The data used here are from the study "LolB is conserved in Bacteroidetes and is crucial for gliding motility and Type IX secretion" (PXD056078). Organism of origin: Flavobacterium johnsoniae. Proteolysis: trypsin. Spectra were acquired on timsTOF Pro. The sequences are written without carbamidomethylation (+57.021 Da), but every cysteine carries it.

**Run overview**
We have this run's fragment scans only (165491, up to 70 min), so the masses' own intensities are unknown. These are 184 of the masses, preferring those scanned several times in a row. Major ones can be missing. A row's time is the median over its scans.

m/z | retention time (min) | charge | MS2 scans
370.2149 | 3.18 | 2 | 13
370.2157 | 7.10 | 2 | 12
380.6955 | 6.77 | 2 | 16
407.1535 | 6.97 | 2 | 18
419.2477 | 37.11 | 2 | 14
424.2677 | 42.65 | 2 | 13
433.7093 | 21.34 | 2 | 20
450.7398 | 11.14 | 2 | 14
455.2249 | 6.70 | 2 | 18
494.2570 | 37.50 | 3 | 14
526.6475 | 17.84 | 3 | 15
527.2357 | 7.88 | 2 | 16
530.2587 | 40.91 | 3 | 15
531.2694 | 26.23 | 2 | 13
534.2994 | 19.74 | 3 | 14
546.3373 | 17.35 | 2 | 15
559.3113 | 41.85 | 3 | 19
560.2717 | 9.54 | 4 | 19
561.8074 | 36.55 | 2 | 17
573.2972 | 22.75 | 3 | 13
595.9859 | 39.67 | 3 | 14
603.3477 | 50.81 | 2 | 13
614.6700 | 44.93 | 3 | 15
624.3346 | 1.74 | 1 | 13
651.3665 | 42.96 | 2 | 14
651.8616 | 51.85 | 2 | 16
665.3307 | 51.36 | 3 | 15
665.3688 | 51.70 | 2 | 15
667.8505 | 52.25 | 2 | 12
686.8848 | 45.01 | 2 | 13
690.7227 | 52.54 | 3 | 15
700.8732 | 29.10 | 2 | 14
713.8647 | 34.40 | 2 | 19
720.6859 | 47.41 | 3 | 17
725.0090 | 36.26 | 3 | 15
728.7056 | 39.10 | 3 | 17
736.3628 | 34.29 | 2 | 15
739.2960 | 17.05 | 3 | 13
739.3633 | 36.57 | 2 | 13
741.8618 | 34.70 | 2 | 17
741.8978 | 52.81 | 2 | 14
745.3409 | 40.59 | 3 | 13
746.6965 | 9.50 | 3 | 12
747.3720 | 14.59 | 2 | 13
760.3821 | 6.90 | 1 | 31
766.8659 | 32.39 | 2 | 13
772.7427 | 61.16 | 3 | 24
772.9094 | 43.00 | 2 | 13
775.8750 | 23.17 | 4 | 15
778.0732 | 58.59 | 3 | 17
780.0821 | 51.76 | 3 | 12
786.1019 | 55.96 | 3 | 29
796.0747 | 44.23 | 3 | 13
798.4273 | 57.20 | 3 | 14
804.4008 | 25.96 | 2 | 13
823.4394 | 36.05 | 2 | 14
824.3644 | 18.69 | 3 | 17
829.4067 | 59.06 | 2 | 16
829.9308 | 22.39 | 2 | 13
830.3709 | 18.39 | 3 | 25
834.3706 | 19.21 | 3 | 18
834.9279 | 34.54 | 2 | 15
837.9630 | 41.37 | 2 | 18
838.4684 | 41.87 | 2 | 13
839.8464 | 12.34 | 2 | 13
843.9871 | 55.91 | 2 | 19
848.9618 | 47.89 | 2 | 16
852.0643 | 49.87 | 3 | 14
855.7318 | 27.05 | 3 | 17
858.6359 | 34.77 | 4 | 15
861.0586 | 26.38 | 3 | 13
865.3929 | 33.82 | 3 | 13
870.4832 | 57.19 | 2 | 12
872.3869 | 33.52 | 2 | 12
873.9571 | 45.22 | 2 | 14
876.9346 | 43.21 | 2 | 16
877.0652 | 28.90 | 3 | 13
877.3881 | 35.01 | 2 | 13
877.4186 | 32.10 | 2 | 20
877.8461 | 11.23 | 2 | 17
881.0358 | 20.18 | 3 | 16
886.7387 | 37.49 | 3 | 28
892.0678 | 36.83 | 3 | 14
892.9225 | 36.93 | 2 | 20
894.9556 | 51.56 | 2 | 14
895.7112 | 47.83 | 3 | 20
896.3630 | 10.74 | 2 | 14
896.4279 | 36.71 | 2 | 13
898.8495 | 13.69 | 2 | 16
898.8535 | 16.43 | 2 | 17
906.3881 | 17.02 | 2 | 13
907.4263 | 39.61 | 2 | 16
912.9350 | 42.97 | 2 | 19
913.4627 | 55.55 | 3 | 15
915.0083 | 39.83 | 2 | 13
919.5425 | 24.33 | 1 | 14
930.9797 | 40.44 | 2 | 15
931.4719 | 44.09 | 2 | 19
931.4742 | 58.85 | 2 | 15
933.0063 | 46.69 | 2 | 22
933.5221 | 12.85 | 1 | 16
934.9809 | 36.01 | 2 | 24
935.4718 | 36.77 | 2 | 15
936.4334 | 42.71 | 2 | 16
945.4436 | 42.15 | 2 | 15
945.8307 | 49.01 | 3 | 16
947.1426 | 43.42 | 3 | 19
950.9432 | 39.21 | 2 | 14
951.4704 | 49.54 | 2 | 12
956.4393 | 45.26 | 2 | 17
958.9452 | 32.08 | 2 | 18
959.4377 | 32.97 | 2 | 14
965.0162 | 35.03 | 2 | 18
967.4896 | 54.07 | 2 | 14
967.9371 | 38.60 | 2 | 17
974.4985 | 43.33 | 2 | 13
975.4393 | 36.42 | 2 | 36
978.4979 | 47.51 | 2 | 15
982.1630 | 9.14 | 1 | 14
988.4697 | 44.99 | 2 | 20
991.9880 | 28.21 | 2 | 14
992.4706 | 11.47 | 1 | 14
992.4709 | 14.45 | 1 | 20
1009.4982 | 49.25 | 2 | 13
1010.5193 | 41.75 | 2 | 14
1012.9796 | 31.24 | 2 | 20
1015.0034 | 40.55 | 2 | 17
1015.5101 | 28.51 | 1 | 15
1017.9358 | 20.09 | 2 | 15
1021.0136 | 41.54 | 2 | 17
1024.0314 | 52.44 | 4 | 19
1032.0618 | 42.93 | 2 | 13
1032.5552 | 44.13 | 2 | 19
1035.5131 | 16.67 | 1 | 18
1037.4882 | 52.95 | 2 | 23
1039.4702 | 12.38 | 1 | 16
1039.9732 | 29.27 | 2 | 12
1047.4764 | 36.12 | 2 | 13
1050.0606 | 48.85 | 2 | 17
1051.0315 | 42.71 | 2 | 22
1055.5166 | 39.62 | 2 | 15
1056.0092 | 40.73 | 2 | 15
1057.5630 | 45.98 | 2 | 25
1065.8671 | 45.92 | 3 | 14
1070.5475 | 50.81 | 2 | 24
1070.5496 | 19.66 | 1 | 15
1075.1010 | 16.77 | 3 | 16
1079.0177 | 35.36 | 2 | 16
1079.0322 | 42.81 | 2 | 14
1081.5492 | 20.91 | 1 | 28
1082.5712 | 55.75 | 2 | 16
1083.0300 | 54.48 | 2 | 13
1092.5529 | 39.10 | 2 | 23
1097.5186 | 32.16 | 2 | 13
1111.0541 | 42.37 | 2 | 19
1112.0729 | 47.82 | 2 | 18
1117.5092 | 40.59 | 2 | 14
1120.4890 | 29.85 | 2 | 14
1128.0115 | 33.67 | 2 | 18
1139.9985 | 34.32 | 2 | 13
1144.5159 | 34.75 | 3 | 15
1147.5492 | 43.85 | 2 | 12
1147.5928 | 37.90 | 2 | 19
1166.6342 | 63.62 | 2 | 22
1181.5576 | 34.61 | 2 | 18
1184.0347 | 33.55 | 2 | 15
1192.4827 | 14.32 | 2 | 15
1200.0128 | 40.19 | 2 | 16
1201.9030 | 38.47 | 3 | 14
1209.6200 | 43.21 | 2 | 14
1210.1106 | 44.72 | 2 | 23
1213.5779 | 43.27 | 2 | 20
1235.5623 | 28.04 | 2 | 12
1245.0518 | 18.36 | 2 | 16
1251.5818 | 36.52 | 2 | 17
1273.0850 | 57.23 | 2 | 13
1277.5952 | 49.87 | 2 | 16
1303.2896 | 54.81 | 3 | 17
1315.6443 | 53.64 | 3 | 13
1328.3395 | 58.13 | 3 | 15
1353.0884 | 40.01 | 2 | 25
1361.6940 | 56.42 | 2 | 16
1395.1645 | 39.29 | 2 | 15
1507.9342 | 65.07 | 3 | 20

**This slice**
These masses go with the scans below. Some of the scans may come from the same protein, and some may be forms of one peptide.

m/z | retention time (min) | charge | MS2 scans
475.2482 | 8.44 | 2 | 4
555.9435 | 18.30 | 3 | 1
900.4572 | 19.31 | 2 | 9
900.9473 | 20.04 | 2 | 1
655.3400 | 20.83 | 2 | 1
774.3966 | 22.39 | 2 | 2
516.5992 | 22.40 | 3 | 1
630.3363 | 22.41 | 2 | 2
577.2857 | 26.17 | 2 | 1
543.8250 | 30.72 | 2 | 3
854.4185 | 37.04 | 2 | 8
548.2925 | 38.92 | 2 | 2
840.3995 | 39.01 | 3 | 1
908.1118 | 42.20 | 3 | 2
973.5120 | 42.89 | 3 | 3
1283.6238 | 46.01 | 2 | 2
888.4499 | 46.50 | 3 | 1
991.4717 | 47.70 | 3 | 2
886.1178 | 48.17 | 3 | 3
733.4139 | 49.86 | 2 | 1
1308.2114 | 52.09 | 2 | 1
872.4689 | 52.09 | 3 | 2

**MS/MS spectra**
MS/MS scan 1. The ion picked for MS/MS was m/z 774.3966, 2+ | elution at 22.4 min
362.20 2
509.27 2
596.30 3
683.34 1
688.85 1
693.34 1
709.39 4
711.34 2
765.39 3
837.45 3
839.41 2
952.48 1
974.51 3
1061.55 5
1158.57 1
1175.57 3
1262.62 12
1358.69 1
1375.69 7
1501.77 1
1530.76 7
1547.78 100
ID: TAISNSHQLSFSGAK (0.99)
Protein: TonB-linked outer membrane protein, SusC/RagA family (SAMN05444388_102529, A0A1M5JH18)
Fragment assignments: {"y4": 362.20, "y5": 509.27, "y6": 596.30, "b7-H2O": 693.34, "y7": 709.39, "b7": 711.34, "precursor-H2O++": 765.39, "y8": 837.45, "b8": 839.41, "b9": 952.48, "y9": 974.51, "y10": 1061.55, "y11-NH3": 1158.57, "y11": 1175.57, "y12": 1262.62, "y13-NH3": 1358.69, "y13": 1375.69, "precursor": 1547.78}

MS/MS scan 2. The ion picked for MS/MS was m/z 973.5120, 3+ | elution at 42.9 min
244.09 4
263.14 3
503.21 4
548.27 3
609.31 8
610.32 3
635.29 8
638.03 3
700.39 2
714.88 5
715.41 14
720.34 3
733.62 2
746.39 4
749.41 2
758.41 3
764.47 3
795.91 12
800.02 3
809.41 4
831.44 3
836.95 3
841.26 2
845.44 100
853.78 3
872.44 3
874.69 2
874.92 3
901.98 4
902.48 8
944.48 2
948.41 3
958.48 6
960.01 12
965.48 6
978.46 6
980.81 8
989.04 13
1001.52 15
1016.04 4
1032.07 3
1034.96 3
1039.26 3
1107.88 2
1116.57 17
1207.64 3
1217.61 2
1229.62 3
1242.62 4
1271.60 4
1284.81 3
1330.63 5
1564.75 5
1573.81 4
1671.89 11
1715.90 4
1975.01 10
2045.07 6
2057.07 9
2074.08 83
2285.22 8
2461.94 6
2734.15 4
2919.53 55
ID: VRGTTSITGTNEPLYVIDGVPISGDATGK (0.90)
Protein: TonB-linked outer membrane protein, SusC/RagA family (SAMN05444388_102529, A0A1M5JH18)
Fragment assignments: {"internal-NE": 244.09, "internal-YV": 263.14, "y6": 548.27, "b12++": 609.31, "y7": 635.29, "b7": 715.41, "y15++": 746.39, "b15++": 795.91, "y9": 845.44, "b17++": 901.98, "b17++ isotope": 902.48, "y11": 1001.52, "y12": 1116.57, "b12": 1217.61, "y13": 1229.62, "b15-NH3": 1573.81, "b16-H2O": 1671.89, "b19": 1975.01, "b20-NH3": 2057.07, "b20": 2074.08}

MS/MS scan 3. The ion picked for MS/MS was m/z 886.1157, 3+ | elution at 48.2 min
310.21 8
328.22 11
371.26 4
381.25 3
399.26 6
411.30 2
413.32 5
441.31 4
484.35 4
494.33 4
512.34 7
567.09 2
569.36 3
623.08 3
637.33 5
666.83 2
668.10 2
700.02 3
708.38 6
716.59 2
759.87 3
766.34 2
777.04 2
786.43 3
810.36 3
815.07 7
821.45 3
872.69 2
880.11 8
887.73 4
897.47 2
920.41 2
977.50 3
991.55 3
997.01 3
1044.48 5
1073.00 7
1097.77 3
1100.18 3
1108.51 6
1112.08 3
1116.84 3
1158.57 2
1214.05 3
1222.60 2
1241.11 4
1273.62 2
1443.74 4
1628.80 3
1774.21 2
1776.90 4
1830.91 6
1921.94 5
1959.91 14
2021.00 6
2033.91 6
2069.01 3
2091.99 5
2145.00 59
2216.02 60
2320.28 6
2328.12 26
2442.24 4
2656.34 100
ID: ITLLAGQEANDSHWEGLIASAQGFK (0.99)
Protein: TonB-linked outer membrane protein, SusC/RagA family (SAMN05444388_102529, A0A1M5JH18)
Fragment assignments: {"b3-H2O": 310.21, "b3": 328.22, "b4": 441.31, "a5": 484.35, "b5-H2O": 494.33, "b5": 512.34, "b6": 569.36, "y6": 637.33, "b13-H2O++": 666.83, "y7": 708.38, "b14-H2O++": 759.87, "y22+++": 777.04, "y8": 821.45, "precursor-H2O+++": 880.11, "y10": 991.55, "y19++": 1044.48, "y20++": 1073.00, "y21++": 1108.51, "y13": 1443.74, "y15-NH3": 1628.80, "y17": 1830.91, "y18": 1959.91, "y20": 2145.00, "y21": 2216.02, "y23": 2442.24, "precursor": 2656.34}

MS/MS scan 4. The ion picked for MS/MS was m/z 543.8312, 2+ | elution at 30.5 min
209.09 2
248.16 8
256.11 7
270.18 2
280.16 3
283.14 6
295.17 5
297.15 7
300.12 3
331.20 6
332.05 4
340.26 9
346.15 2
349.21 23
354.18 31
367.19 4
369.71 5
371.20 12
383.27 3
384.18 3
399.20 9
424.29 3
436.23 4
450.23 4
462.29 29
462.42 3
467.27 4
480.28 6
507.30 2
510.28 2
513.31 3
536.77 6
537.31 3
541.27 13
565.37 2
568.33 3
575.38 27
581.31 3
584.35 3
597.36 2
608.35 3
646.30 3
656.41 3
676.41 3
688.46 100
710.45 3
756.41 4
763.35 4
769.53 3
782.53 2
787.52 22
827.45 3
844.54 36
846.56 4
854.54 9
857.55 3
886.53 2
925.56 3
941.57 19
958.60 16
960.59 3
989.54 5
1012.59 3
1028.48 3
ID: GANGVILITTK (0.50); else GANGVIIITTK (0.50)
The sequence fits with Ile and with Leu.
Protein: TonB-linked outer membrane protein, SusC/RagA family (SAMN05444388_102529, A0A1M5JH18)
Fragment assignments (first sequence): {"y2": 248.16, "internal-GVI": 270.18, "y3-H2O": 331.20, "internal-ILI": 340.26, "y3": 349.21, "a5": 371.20, "b5": 399.20, "y4": 462.29, "y5": 575.38, "b7-NH3": 608.35, "y6": 688.46, "y7-H2O": 769.53, "y7": 787.52, "y8": 844.54, "y9-NH3": 941.57, "y9": 958.60, "y10-NH3": 1012.59}

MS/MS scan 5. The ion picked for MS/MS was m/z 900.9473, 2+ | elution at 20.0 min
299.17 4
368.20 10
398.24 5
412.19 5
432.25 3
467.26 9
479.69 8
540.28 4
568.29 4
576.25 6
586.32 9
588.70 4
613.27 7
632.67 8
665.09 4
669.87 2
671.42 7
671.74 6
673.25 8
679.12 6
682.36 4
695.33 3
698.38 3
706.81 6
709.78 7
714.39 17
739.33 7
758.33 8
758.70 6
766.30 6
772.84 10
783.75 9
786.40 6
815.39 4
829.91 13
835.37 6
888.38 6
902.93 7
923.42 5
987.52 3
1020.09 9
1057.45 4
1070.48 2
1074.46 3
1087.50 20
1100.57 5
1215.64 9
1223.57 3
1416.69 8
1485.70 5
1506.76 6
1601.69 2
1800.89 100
ID: AAGVSVTNN(deam)SGQPGGAASVR (0.75); else AAGVSVTN(deam)NSGQPGGAASVR (0.05); else something unlisted (0.20)
The peaks do not settle the modification site.
Protein: TonB-linked outer membrane protein, SusC/RagA family (SAMN05444388_102529, A0A1M5JH18)
Fragment assignments (first sequence): {"b4": 299.17, "b5-H2O": 368.20, "y4": 432.25, "b6-H2O": 467.26, "b7": 586.32, "b8-H2O": 682.36, "y8": 714.39, "b9": 815.39, "y18++": 829.91, "b12-NH3": 1070.48, "b12": 1087.50, "b14-H2O": 1223.57, "y16-NH3": 1485.70, "precursor": 1800.89}

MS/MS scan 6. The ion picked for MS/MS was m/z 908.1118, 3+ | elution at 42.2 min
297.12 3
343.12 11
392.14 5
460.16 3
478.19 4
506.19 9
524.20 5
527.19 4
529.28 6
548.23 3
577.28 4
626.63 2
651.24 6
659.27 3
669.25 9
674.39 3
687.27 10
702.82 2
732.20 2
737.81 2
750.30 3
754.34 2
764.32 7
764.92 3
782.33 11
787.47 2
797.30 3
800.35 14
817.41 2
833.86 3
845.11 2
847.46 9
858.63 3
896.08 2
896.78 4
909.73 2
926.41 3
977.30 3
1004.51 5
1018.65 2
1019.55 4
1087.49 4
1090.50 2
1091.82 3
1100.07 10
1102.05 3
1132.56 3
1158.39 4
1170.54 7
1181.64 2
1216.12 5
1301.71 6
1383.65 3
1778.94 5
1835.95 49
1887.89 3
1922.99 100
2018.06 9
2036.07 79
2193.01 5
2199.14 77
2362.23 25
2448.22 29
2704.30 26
ID: DGTSYYLSGSYLNNEGTIINSGLKR (0.90)
Protein: TonB-linked outer membrane protein, SusC/RagA family (SAMN05444388_102529, A0A1M5JH18)
Fragment assignments: {"b4-H2O": 343.12, "b5-H2O": 506.19, "b5": 524.20, "a6": 659.27, "b6-H2O": 669.25, "y6": 674.39, "b6": 687.27, "y14++": 764.92, "b7-H2O": 782.33, "y7": 787.47, "b7": 800.35, "y20++": 1100.07, "y22-H2O++": 1216.12, "y12": 1301.71, "y16": 1778.94, "y17": 1835.95, "y18": 1922.99, "y19-H2O": 2018.06, "y19": 2036.07, "y20": 2199.14, "y21": 2362.23}

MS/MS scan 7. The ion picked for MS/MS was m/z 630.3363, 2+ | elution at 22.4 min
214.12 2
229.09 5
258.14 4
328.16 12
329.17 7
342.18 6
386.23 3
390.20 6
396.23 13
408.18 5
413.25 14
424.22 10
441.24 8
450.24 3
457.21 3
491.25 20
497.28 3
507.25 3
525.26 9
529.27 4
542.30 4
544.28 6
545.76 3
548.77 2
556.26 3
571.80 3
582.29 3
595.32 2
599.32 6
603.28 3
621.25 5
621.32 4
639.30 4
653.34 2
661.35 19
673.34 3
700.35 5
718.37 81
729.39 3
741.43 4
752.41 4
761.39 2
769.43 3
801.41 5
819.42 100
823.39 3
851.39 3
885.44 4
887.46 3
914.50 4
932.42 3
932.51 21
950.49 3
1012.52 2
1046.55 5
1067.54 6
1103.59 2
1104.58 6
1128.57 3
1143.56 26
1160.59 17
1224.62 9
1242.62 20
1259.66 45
ID: VGGNLTGGITNEK (0.99)
Protein: TonB-linked outer membrane protein, SusC/RagA family (SAMN05444388_102529, A0A1M5JH18)
Fragment assignments: {"b3": 214.12, "internal-GGN": 229.09, "y2-H2O": 258.14, "b4": 328.16, "internal-GGNL": 342.18, "y3": 390.20, "a5": 413.25, "b5-NH3": 424.22, "b5": 441.24, "y4": 491.25, "b6-NH3": 525.26, "b6": 542.30, "y12-H2O++": 571.80, "b7-NH3": 582.29, "b7": 599.32, "precursor-H2O++": 621.32, "b8-NH3": 639.30, "y6": 661.35, "y7-H2O": 700.35, "y7": 718.37, "a9": 741.43, "b9": 769.43, "y8-H2O": 801.41, "y8": 819.42, "y9-H2O": 914.50, "y9": 932.51, "y10": 1046.55, "y11": 1103.59, "y12-NH3": 1143.56, "y12": 1160.59, "precursor": 1259.66}

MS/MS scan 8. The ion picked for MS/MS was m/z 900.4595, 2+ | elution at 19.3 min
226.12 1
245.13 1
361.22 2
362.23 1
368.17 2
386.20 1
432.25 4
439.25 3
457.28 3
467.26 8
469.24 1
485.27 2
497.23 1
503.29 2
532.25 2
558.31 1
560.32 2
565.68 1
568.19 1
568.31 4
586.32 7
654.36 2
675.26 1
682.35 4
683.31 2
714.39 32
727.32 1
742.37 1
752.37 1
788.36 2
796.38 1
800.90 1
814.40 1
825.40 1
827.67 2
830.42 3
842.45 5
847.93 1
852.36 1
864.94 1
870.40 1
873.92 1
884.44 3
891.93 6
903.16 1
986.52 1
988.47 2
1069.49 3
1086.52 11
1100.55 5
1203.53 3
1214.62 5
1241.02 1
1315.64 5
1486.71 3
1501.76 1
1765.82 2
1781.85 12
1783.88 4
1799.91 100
ID: AAGVSVTNNSGQPGGAASVR (0.99)
Protein: TonB-linked outer membrane protein, SusC/RagA family (SAMN05444388_102529, A0A1M5JH18)
Fragment assignments: {"y3": 361.22, "b5": 386.20, "y4": 432.25, "b6-H2O": 467.26, "b6": 485.27, "y5": 503.29, "y6": 560.32, "b7-H2O": 568.31, "b7": 586.32, "b8-H2O": 682.35, "y8": 714.39, "y16-H2O++": 742.37, "b9-H2O": 796.38, "y17++": 800.90, "b9": 814.40, "y9": 842.45, "y19++": 864.94, "precursor-NH3++": 891.93, "y11": 986.52, "b12-NH3": 1069.49, "b12": 1086.52, "y12": 1100.55, "y14": 1315.64, "y16": 1501.76, "precursor": 1799.91}

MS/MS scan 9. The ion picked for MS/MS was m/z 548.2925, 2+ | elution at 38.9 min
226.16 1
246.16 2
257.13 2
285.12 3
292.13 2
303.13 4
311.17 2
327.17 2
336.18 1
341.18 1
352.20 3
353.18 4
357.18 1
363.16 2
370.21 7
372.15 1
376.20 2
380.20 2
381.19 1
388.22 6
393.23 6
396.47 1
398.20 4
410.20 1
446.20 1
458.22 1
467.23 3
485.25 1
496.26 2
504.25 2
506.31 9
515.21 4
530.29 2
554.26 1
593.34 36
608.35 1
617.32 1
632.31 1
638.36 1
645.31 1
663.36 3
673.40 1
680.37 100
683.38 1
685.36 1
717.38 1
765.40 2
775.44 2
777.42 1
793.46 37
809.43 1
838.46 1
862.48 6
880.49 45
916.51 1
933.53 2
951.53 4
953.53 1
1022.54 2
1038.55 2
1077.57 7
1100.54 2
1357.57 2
ID: GSASLSSLFAR (0.99)
Protein: TonB-linked outer membrane protein, SusC/RagA family (SAMN05444388_102529, A0A1M5JH18)
Fragment assignments: {"y2": 246.16, "b4-H2O": 285.12, "b4": 303.13, "y3-NH3": 376.20, "y3": 393.23, "b5-H2O": 398.20, "y4": 506.31, "y5": 593.34, "y6": 680.37, "b8-H2O": 685.36, "y7-H2O": 775.44, "y7": 793.46, "y8-H2O": 862.48, "y8": 880.49, "y9": 951.53, "y10": 1038.55}

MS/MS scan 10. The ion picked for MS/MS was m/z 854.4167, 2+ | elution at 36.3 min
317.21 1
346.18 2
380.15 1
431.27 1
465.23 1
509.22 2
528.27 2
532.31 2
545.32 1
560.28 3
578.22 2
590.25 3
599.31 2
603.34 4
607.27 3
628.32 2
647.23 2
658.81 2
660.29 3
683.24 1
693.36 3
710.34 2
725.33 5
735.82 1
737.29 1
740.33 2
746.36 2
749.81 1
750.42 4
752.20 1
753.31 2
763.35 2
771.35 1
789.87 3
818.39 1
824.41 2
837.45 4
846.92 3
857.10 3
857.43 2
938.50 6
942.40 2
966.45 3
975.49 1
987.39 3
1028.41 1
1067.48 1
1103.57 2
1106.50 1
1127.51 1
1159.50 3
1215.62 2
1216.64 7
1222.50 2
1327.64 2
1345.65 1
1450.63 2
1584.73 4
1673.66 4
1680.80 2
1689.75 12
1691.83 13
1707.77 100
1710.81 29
ID: ISYENYTSFATVANK (0.90)
Protein: TonB-linked outer membrane protein, SusC/RagA family (SAMN05444388_102529, A0A1M5JH18)
Fragment assignments: {"b3-H2O": 346.18, "y4": 431.27, "y5": 532.31, "b5-NH3": 590.25, "y11-H2O++": 599.31, "y6": 603.34, "b5": 607.27, "y7": 750.42, "b6-NH3": 753.31, "y8": 837.45, "y9": 938.50, "b10-NH3": 1159.50, "y11": 1215.62}

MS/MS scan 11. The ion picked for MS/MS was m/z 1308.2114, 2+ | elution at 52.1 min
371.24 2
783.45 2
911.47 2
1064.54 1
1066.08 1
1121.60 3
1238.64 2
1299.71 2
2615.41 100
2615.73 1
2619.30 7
ID: ITVNQSYSGLISNTLLQSPDIPVR (0.60); else something unlisted (0.40)
Protein: TonB-linked outer membrane protein, SusC/RagA family (SAMN05444388_102529, A0A1M5JH18), if the peptide is right
Fragment assignments: {"y3": 371.24, "y7": 783.45, "precursor-NH3++": 1299.71, "precursor": 2615.41}

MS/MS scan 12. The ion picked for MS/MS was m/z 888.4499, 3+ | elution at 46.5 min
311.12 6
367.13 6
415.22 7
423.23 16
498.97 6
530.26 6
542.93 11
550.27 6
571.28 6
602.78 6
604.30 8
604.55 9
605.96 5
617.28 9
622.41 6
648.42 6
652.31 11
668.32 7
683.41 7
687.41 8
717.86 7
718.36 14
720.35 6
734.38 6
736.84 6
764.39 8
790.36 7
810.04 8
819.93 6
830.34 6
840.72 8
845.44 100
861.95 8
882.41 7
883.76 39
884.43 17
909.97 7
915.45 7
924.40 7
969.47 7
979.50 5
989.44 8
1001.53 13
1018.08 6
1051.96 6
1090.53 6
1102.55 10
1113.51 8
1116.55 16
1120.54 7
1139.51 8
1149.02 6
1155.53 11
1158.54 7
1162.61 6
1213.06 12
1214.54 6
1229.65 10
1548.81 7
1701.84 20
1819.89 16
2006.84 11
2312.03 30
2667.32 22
Compared with scan 2, this peptide measures about 255.19 Da lighter. Shared peaks include that scan's y9, y11, y12 and y13.
ID: GTTSITGTNEPLYVIDGVPISGDATGK (0.60); else something unlisted (0.40)
Protein: TonB-linked outer membrane protein, SusC/RagA family (SAMN05444388_102529, A0A1M5JH18), if the peptide is right
Fragment assignments: {"y9++": 423.23, "y6-H2O": 530.26, "y12-NH3++": 550.27, "y7-H2O": 617.28, "y9": 845.44, "y11": 1001.53, "y22++": 1102.55, "y12": 1116.55, "y13": 1229.65, "b17-H2O": 1701.84}

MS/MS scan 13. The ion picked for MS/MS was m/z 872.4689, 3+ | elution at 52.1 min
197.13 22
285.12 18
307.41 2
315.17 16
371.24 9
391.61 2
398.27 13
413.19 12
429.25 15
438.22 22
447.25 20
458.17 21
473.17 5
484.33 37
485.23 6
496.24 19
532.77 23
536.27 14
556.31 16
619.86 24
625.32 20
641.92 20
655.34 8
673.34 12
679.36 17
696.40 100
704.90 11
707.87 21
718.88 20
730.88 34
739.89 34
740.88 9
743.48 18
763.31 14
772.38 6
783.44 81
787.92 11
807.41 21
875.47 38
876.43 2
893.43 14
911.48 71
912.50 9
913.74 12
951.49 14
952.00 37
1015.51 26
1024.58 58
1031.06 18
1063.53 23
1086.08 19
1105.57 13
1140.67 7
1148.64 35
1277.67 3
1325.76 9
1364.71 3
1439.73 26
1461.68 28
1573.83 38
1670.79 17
ID: ITVNQSYSGLISNTLLQSPDIPVR (0.90)
Protein: TonB-linked outer membrane protein, SusC/RagA family (SAMN05444388_102529, A0A1M5JH18)
Fragment assignments: {"b2-H2O": 197.13, "y3": 371.24, "y8-H2O++": 447.25, "y4": 484.33, "b5": 556.31, "y11++": 619.86, "y6": 696.40, "y7": 783.44, "b8": 893.43, "y8": 911.48, "y9": 1024.58, "b10": 1063.53, "y20-NH3++": 1086.08, "b15-H2O": 1573.83}

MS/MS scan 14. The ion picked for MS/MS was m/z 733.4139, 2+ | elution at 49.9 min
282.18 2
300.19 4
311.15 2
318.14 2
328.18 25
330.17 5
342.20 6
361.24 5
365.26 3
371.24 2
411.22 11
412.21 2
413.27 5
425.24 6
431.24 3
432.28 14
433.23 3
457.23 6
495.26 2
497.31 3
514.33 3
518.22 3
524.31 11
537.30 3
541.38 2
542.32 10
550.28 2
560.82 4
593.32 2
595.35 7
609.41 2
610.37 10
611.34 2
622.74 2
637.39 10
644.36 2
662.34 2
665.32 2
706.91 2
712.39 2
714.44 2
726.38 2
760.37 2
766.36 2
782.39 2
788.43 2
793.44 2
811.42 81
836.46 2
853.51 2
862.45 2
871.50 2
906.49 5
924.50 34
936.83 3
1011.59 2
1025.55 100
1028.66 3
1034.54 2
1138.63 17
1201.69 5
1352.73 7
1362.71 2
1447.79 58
ID: LDVLTLSEYATLK (0.99)
Protein: TonB-linked outer membrane protein, SusC/RagA family (SAMN05444388_102529, A0A1M5JH18)
Fragment assignments: {"a3": 300.19, "b3": 328.18, "internal-LSE": 330.17, "y3": 361.24, "y4": 432.28, "a5": 514.33, "b5-H2O": 524.31, "b5": 542.32, "y10-H2O++": 560.82, "y5": 595.35, "b6-H2O": 637.39, "y7": 811.42, "y8-H2O": 906.49, "y8": 924.50, "y9": 1025.55, "b9": 1034.54, "y10": 1138.63, "y12": 1352.73}

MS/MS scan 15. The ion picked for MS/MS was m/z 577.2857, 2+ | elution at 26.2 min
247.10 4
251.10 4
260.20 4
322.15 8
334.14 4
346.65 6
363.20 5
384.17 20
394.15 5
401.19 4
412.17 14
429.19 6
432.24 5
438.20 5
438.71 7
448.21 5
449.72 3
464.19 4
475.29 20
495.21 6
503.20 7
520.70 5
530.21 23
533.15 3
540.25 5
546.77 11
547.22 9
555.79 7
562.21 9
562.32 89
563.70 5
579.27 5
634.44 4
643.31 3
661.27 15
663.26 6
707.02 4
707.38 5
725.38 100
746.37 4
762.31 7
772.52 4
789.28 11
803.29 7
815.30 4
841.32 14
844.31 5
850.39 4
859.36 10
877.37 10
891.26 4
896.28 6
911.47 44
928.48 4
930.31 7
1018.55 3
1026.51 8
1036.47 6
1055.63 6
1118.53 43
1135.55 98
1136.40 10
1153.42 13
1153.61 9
ID: QNWYSTNIK (0.99)
Protein: TonB-linked outer membrane protein, SusC/RagA family (SAMN05444388_102529, A0A1M5JH18)
Fragment assignments: {"y2": 260.20, "a3": 401.19, "b3-NH3": 412.17, "b3": 429.19, "internal-NWY": 464.19, "y4": 475.29, "y5": 562.32, "b5-H2O": 661.27, "y6-H2O": 707.38, "y6": 725.38, "b6-H2O": 762.31, "y7": 911.47}

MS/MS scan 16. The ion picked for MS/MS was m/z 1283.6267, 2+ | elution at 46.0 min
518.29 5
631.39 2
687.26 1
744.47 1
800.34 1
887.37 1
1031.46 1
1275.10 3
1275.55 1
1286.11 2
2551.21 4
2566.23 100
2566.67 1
Against scan 6, the neutral mass is about 156.07 Da lighter. The peaks in common include that scan's b6 and b7. Moved by the same mass: scan 6's y7 to 631.39 (y6 here).
ID: DGTSYYLSGSYLNNEGTIINSGLK (0.90)
Protein: TonB-linked outer membrane protein, SusC/RagA family (SAMN05444388_102529, A0A1M5JH18)
Fragment assignments: {"y5": 518.29, "y6": 631.39, "b6": 687.26, "y7": 744.47, "b7": 800.34, "b8": 887.37, "precursor-NH3++": 1275.10, "precursor": 2566.23}

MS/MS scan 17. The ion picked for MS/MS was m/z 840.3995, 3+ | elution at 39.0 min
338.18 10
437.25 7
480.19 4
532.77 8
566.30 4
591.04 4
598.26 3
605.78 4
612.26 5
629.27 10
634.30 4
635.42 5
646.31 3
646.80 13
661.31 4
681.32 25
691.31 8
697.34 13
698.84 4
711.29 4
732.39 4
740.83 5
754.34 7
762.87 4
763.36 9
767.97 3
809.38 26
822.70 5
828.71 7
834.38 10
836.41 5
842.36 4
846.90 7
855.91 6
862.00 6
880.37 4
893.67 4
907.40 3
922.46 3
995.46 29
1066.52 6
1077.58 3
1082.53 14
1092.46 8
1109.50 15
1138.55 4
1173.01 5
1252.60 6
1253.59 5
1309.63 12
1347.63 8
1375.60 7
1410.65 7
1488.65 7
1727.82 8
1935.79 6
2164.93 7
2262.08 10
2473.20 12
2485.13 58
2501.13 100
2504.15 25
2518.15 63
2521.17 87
ID: QEFSHPELLGNGTNWQDEVYR (0.90)
Protein: TonB-linked outer membrane protein, SusC/RagA family (SAMN05444388_102529, A0A1M5JH18)
Fragment assignments: {"y2": 338.18, "y3": 437.25, "y4": 566.30, "y9++": 605.78, "b5": 629.27, "y10++": 634.30, "b12-H2O++": 646.31, "b12-NH3++": 646.80, "y5": 681.32, "y11++": 691.31, "y12-NH3++": 711.29, "b14-NH3++": 754.34, "b14++": 762.87, "y6": 809.38, "precursor-H2O+++": 834.38, "b15-H2O++": 846.90, "b15++": 855.91, "y7": 995.46, "y8-NH3": 1092.46, "y8": 1109.50, "b10": 1138.55, "b20++": 1173.01, "b11": 1252.60, "b12": 1309.63, "b13": 1410.65, "b19-NH3": 2164.93, "y19": 2262.08}

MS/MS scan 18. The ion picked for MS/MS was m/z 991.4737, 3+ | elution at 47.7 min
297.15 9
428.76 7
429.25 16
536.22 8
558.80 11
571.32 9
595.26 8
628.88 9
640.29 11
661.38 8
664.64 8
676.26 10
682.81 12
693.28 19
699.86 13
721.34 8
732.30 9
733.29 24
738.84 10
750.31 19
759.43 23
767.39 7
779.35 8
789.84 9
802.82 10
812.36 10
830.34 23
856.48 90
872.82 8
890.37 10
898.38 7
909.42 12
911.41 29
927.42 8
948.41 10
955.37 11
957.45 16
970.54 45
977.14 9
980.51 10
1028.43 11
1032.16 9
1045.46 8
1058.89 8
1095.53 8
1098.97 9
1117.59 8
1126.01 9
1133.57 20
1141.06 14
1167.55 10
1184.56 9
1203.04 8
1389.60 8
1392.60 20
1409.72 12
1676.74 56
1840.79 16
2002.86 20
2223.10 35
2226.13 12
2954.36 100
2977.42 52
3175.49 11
ID: NTDGSFAGPPTSEQSVTYYNPVAEALTR (0.90)
Protein: TonB-linked outer membrane protein, SusC/RagA family (SAMN05444388_102529, A0A1M5JH18)
Fragment assignments: {"y8++": 428.76, "y5-H2O": 571.32, "internal-PPTSEQ": 640.29, "b7-NH3": 676.26, "b7": 693.28, "b8-H2O": 732.30, "b8-NH3": 733.29, "b8": 750.31, "y7": 759.43, "b9-NH3": 830.34, "y8": 856.48, "y9": 970.54, "b11-NH3": 1028.43, "b11": 1045.46, "y22-NH3++": 1167.55, "b14": 1389.60, "b17": 1676.74, "b19": 2002.86, "y20": 2223.10}

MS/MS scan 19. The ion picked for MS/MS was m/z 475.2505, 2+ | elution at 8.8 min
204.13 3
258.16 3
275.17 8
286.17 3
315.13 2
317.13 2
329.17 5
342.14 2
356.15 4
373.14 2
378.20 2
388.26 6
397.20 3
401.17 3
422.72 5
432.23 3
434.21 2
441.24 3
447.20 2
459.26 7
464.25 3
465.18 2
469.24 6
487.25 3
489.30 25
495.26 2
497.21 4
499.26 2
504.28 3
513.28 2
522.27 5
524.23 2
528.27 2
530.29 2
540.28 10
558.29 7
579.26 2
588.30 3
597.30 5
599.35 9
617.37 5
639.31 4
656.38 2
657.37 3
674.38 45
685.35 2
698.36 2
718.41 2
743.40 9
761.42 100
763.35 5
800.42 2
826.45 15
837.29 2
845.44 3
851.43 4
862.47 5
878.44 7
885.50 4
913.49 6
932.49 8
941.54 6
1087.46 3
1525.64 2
ID: STSGQTLAGK (0.99)
Protein: TonB-linked outer membrane protein, SusC/RagA family (SAMN05444388_102529, A0A1M5JH18)
Fragment assignments: {"y2": 204.13, "y3": 275.17, "b4-H2O": 315.13, "y4": 388.26, "y9-H2O++": 422.72, "y5": 489.30, "y6-H2O": 599.35, "y6": 617.37, "y7-H2O": 656.38, "y7": 674.38, "y8-H2O": 743.40, "y8": 761.42, "y9-NH3": 845.44, "y9": 862.47}

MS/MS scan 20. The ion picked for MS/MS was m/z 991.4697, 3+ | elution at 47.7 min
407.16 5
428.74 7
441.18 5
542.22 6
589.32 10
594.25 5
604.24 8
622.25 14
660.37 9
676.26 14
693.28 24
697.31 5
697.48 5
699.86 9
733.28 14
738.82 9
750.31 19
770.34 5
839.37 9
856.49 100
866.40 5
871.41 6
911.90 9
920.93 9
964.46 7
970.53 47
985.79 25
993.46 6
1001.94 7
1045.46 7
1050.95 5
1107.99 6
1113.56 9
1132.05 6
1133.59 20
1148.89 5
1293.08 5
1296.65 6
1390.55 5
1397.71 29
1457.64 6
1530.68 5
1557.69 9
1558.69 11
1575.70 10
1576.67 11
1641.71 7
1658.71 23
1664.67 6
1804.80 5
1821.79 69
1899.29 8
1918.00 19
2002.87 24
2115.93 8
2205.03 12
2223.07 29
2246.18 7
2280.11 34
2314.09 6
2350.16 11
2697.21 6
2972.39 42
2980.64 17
The same precursor as scan 18 and at about the same time. The peaks in common include scan 18's b7, b8, b11, b19, y8, y8++, y9 and y20.
ID: NTDGSFAGPPTSEQSVTYYNPVAEALTR (0.90)
Protein: TonB-linked outer membrane protein, SusC/RagA family (SAMN05444388_102529, A0A1M5JH18)
Fragment assignments: {"y8++": 428.74, "internal-TYYN": 542.22, "y5": 589.32, "a6": 594.25, "b6-H2O": 604.24, "b6": 622.25, "y6": 660.37, "b7-NH3": 676.26, "b7": 693.28, "b8-NH3": 733.28, "b8": 750.31, "y8": 856.49, "y17++": 964.46, "y9": 970.53, "precursor-NH3+++": 985.79, "b11": 1045.46, "y21-NH3++": 1132.05, "y10": 1133.59, "y11": 1296.65, "y12": 1397.71, "b16-H2O": 1557.69, "b16-NH3": 1558.69, "b16": 1575.70, "b17-H2O": 1658.71, "b18-H2O": 1821.79, "b19": 2002.87, "y20": 2223.07, "y21": 2280.11, "b26": 2697.21, "precursor": 2972.39}

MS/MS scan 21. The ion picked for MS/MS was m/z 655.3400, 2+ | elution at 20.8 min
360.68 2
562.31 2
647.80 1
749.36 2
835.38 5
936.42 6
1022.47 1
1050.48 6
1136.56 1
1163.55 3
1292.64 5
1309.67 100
ID: RQNWYSTNIK (0.99)
Protein: TonB-linked outer membrane protein, SusC/RagA family (SAMN05444388_102529, A0A1M5JH18)
Fragment assignments: {"y5": 562.31, "b6": 835.38, "b7": 936.42, "b9": 1163.55}

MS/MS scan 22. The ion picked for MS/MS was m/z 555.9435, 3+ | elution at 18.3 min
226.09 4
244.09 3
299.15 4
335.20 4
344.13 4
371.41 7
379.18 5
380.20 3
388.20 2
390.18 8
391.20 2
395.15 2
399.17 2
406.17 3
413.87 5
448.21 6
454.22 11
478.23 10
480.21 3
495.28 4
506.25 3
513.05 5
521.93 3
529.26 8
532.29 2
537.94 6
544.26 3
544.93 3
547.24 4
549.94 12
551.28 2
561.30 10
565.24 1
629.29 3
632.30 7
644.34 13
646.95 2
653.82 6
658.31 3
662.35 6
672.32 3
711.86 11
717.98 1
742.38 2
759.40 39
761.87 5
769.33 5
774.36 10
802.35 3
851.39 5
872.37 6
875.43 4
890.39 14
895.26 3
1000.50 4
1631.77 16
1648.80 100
ID: QDVSSKFDPTTANQK (0.90)
Protein: TonB-linked outer membrane protein, SusC/RagA family (SAMN05444388_102529, A0A1M5JH18)
Fragment assignments: {"b2": 244.09, "y7++": 380.20, "internal-KFD": 391.20, "b8++": 454.22, "internal-SKFD": 478.23, "b10-H2O++": 544.26, "precursor-H2O+++": 549.94, "y5": 561.30, "y6-H2O": 644.34, "y12-NH3++": 653.82, "y6": 662.35, "y13++": 711.86, "y7-NH3": 742.38, "y7": 759.40, "b7-H2O": 774.36, "b8-NH3": 890.39}

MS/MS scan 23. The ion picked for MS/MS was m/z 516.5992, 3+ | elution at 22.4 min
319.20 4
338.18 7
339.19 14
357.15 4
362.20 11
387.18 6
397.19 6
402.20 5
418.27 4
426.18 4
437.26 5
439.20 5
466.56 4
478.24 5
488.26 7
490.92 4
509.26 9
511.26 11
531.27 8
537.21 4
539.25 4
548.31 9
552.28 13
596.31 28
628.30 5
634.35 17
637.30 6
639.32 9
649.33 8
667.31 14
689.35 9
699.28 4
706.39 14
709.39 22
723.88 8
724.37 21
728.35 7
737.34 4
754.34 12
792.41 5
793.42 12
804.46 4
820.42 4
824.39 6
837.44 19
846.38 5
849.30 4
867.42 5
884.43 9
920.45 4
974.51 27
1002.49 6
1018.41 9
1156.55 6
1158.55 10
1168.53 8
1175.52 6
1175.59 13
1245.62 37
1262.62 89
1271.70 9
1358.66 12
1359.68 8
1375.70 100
The same neutral mass as scan 1, in a different charge state and at about the same time. Shared peaks include that scan's y4, y6, y7, y8, y9, y11, y12 and y13.
ID: TAISNSHQLSFSGAK (0.99)
Protein: TonB-linked outer membrane protein, SusC/RagA family (SAMN05444388_102529, A0A1M5JH18)
Fragment assignments: {"y4": 362.20, "internal-ISNS": 402.20, "internal-SNSH": 426.18, "b10-H2O++": 511.26, "y10++": 531.27, "y6": 596.31, "b12-H2O++": 628.30, "y7": 709.39, "y14++": 723.88, "y8-NH3": 820.42, "y8": 837.44, "y9": 974.51, "y11-NH3": 1158.55, "y11": 1175.59, "y12": 1262.62, "y13-NH3": 1358.66, "y13": 1375.70}
Probable second peptide in the scan: LSHVDMASASEVTAK, 3+, precursor 515.92. Ions: y3 319.20, b3 338.18, y4 418.27, b5 552.28, y8 792.41

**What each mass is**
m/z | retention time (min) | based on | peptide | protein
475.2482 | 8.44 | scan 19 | STSGQTLAGK | TonB-linked outer membrane protein, SusC/RagA family (A0A1M5JH18)
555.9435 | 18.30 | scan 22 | QDVSSKFDPTTANQK | TonB-linked outer membrane protein, SusC/RagA family (A0A1M5JH18)
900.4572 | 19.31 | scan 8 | AAGVSVTNNSGQPGGAASVR | TonB-linked outer membrane protein, SusC/RagA family (A0A1M5JH18)
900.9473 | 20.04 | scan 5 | AAGVSVTNN(deam)SGQPGGAASVR (site uncertain) | TonB-linked outer membrane protein, SusC/RagA family (A0A1M5JH18)
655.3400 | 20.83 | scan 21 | RQNWYSTNIK | TonB-linked outer membrane protein, SusC/RagA family (A0A1M5JH18)
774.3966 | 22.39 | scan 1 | TAISNSHQLSFSGAK | TonB-linked outer membrane protein, SusC/RagA family (A0A1M5JH18)
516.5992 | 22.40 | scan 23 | TAISNSHQLSFSGAK | TonB-linked outer membrane protein, SusC/RagA family (A0A1M5JH18)
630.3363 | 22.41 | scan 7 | VGGNLTGGITNEK | TonB-linked outer membrane protein, SusC/RagA family (A0A1M5JH18)
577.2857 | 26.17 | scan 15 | QNWYSTNIK | TonB-linked outer membrane protein, SusC/RagA family (A0A1M5JH18)
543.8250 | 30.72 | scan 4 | GANGVILITTK (I or L uncertain) | TonB-linked outer membrane protein, SusC/RagA family (A0A1M5JH18)
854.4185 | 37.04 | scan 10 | ISYENYTSFATVANK | TonB-linked outer membrane protein, SusC/RagA family (A0A1M5JH18)
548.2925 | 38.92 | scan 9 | GSASLSSLFAR | TonB-linked outer membrane protein, SusC/RagA family (A0A1M5JH18)
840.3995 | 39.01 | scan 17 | QEFSHPELLGNGTNWQDEVYR | TonB-linked outer membrane protein, SusC/RagA family (A0A1M5JH18)
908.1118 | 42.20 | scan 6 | DGTSYYLSGSYLNNEGTIINSGLKR | TonB-linked outer membrane protein, SusC/RagA family (A0A1M5JH18)
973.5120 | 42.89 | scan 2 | VRGTTSITGTNEPLYVIDGVPISGDATGK | TonB-linked outer membrane protein, SusC/RagA family (A0A1M5JH18)
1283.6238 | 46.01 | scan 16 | DGTSYYLSGSYLNNEGTIINSGLK | TonB-linked outer membrane protein, SusC/RagA family (A0A1M5JH18)
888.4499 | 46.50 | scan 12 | GTTSITGTNEPLYVIDGVPISGDATGK (uncertain) | TonB-linked outer membrane protein, SusC/RagA family (A0A1M5JH18), if the peptide is right
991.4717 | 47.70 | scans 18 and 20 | NTDGSFAGPPTSEQSVTYYNPVAEALTR | TonB-linked outer membrane protein, SusC/RagA family (A0A1M5JH18)
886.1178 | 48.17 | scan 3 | ITLLAGQEANDSHWEGLIASAQGFK | TonB-linked outer membrane protein, SusC/RagA family (A0A1M5JH18)
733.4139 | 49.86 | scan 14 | LDVLTLSEYATLK | TonB-linked outer membrane protein, SusC/RagA family (A0A1M5JH18)
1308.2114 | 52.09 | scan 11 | ITVNQSYSGLISNTLLQSPDIPVR (uncertain) | TonB-linked outer membrane protein, SusC/RagA family (A0A1M5JH18), if the peptide is right
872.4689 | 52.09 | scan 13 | ITVNQSYSGLISNTLLQSPDIPVR | TonB-linked outer membrane protein, SusC/RagA family (A0A1M5JH18)

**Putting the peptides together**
- Scans 1, 2, 3, 4, 5, 6, 7, 8, 9, 10, 13, 14, 15, 16, 17, 18, 19, 20, 21, 22 and 23: 18 peptides of TonB-linked outer membrane protein, SusC/RagA family (SAMN05444388_102529, A0A1M5JH18). These scans cover residues 152-210, 254-264, 273-300, 313-373, 390-454, 515-524, 538-562, 584-594 and 611-625 of its 1059 residues. Scans 11 and 12 may belong here too.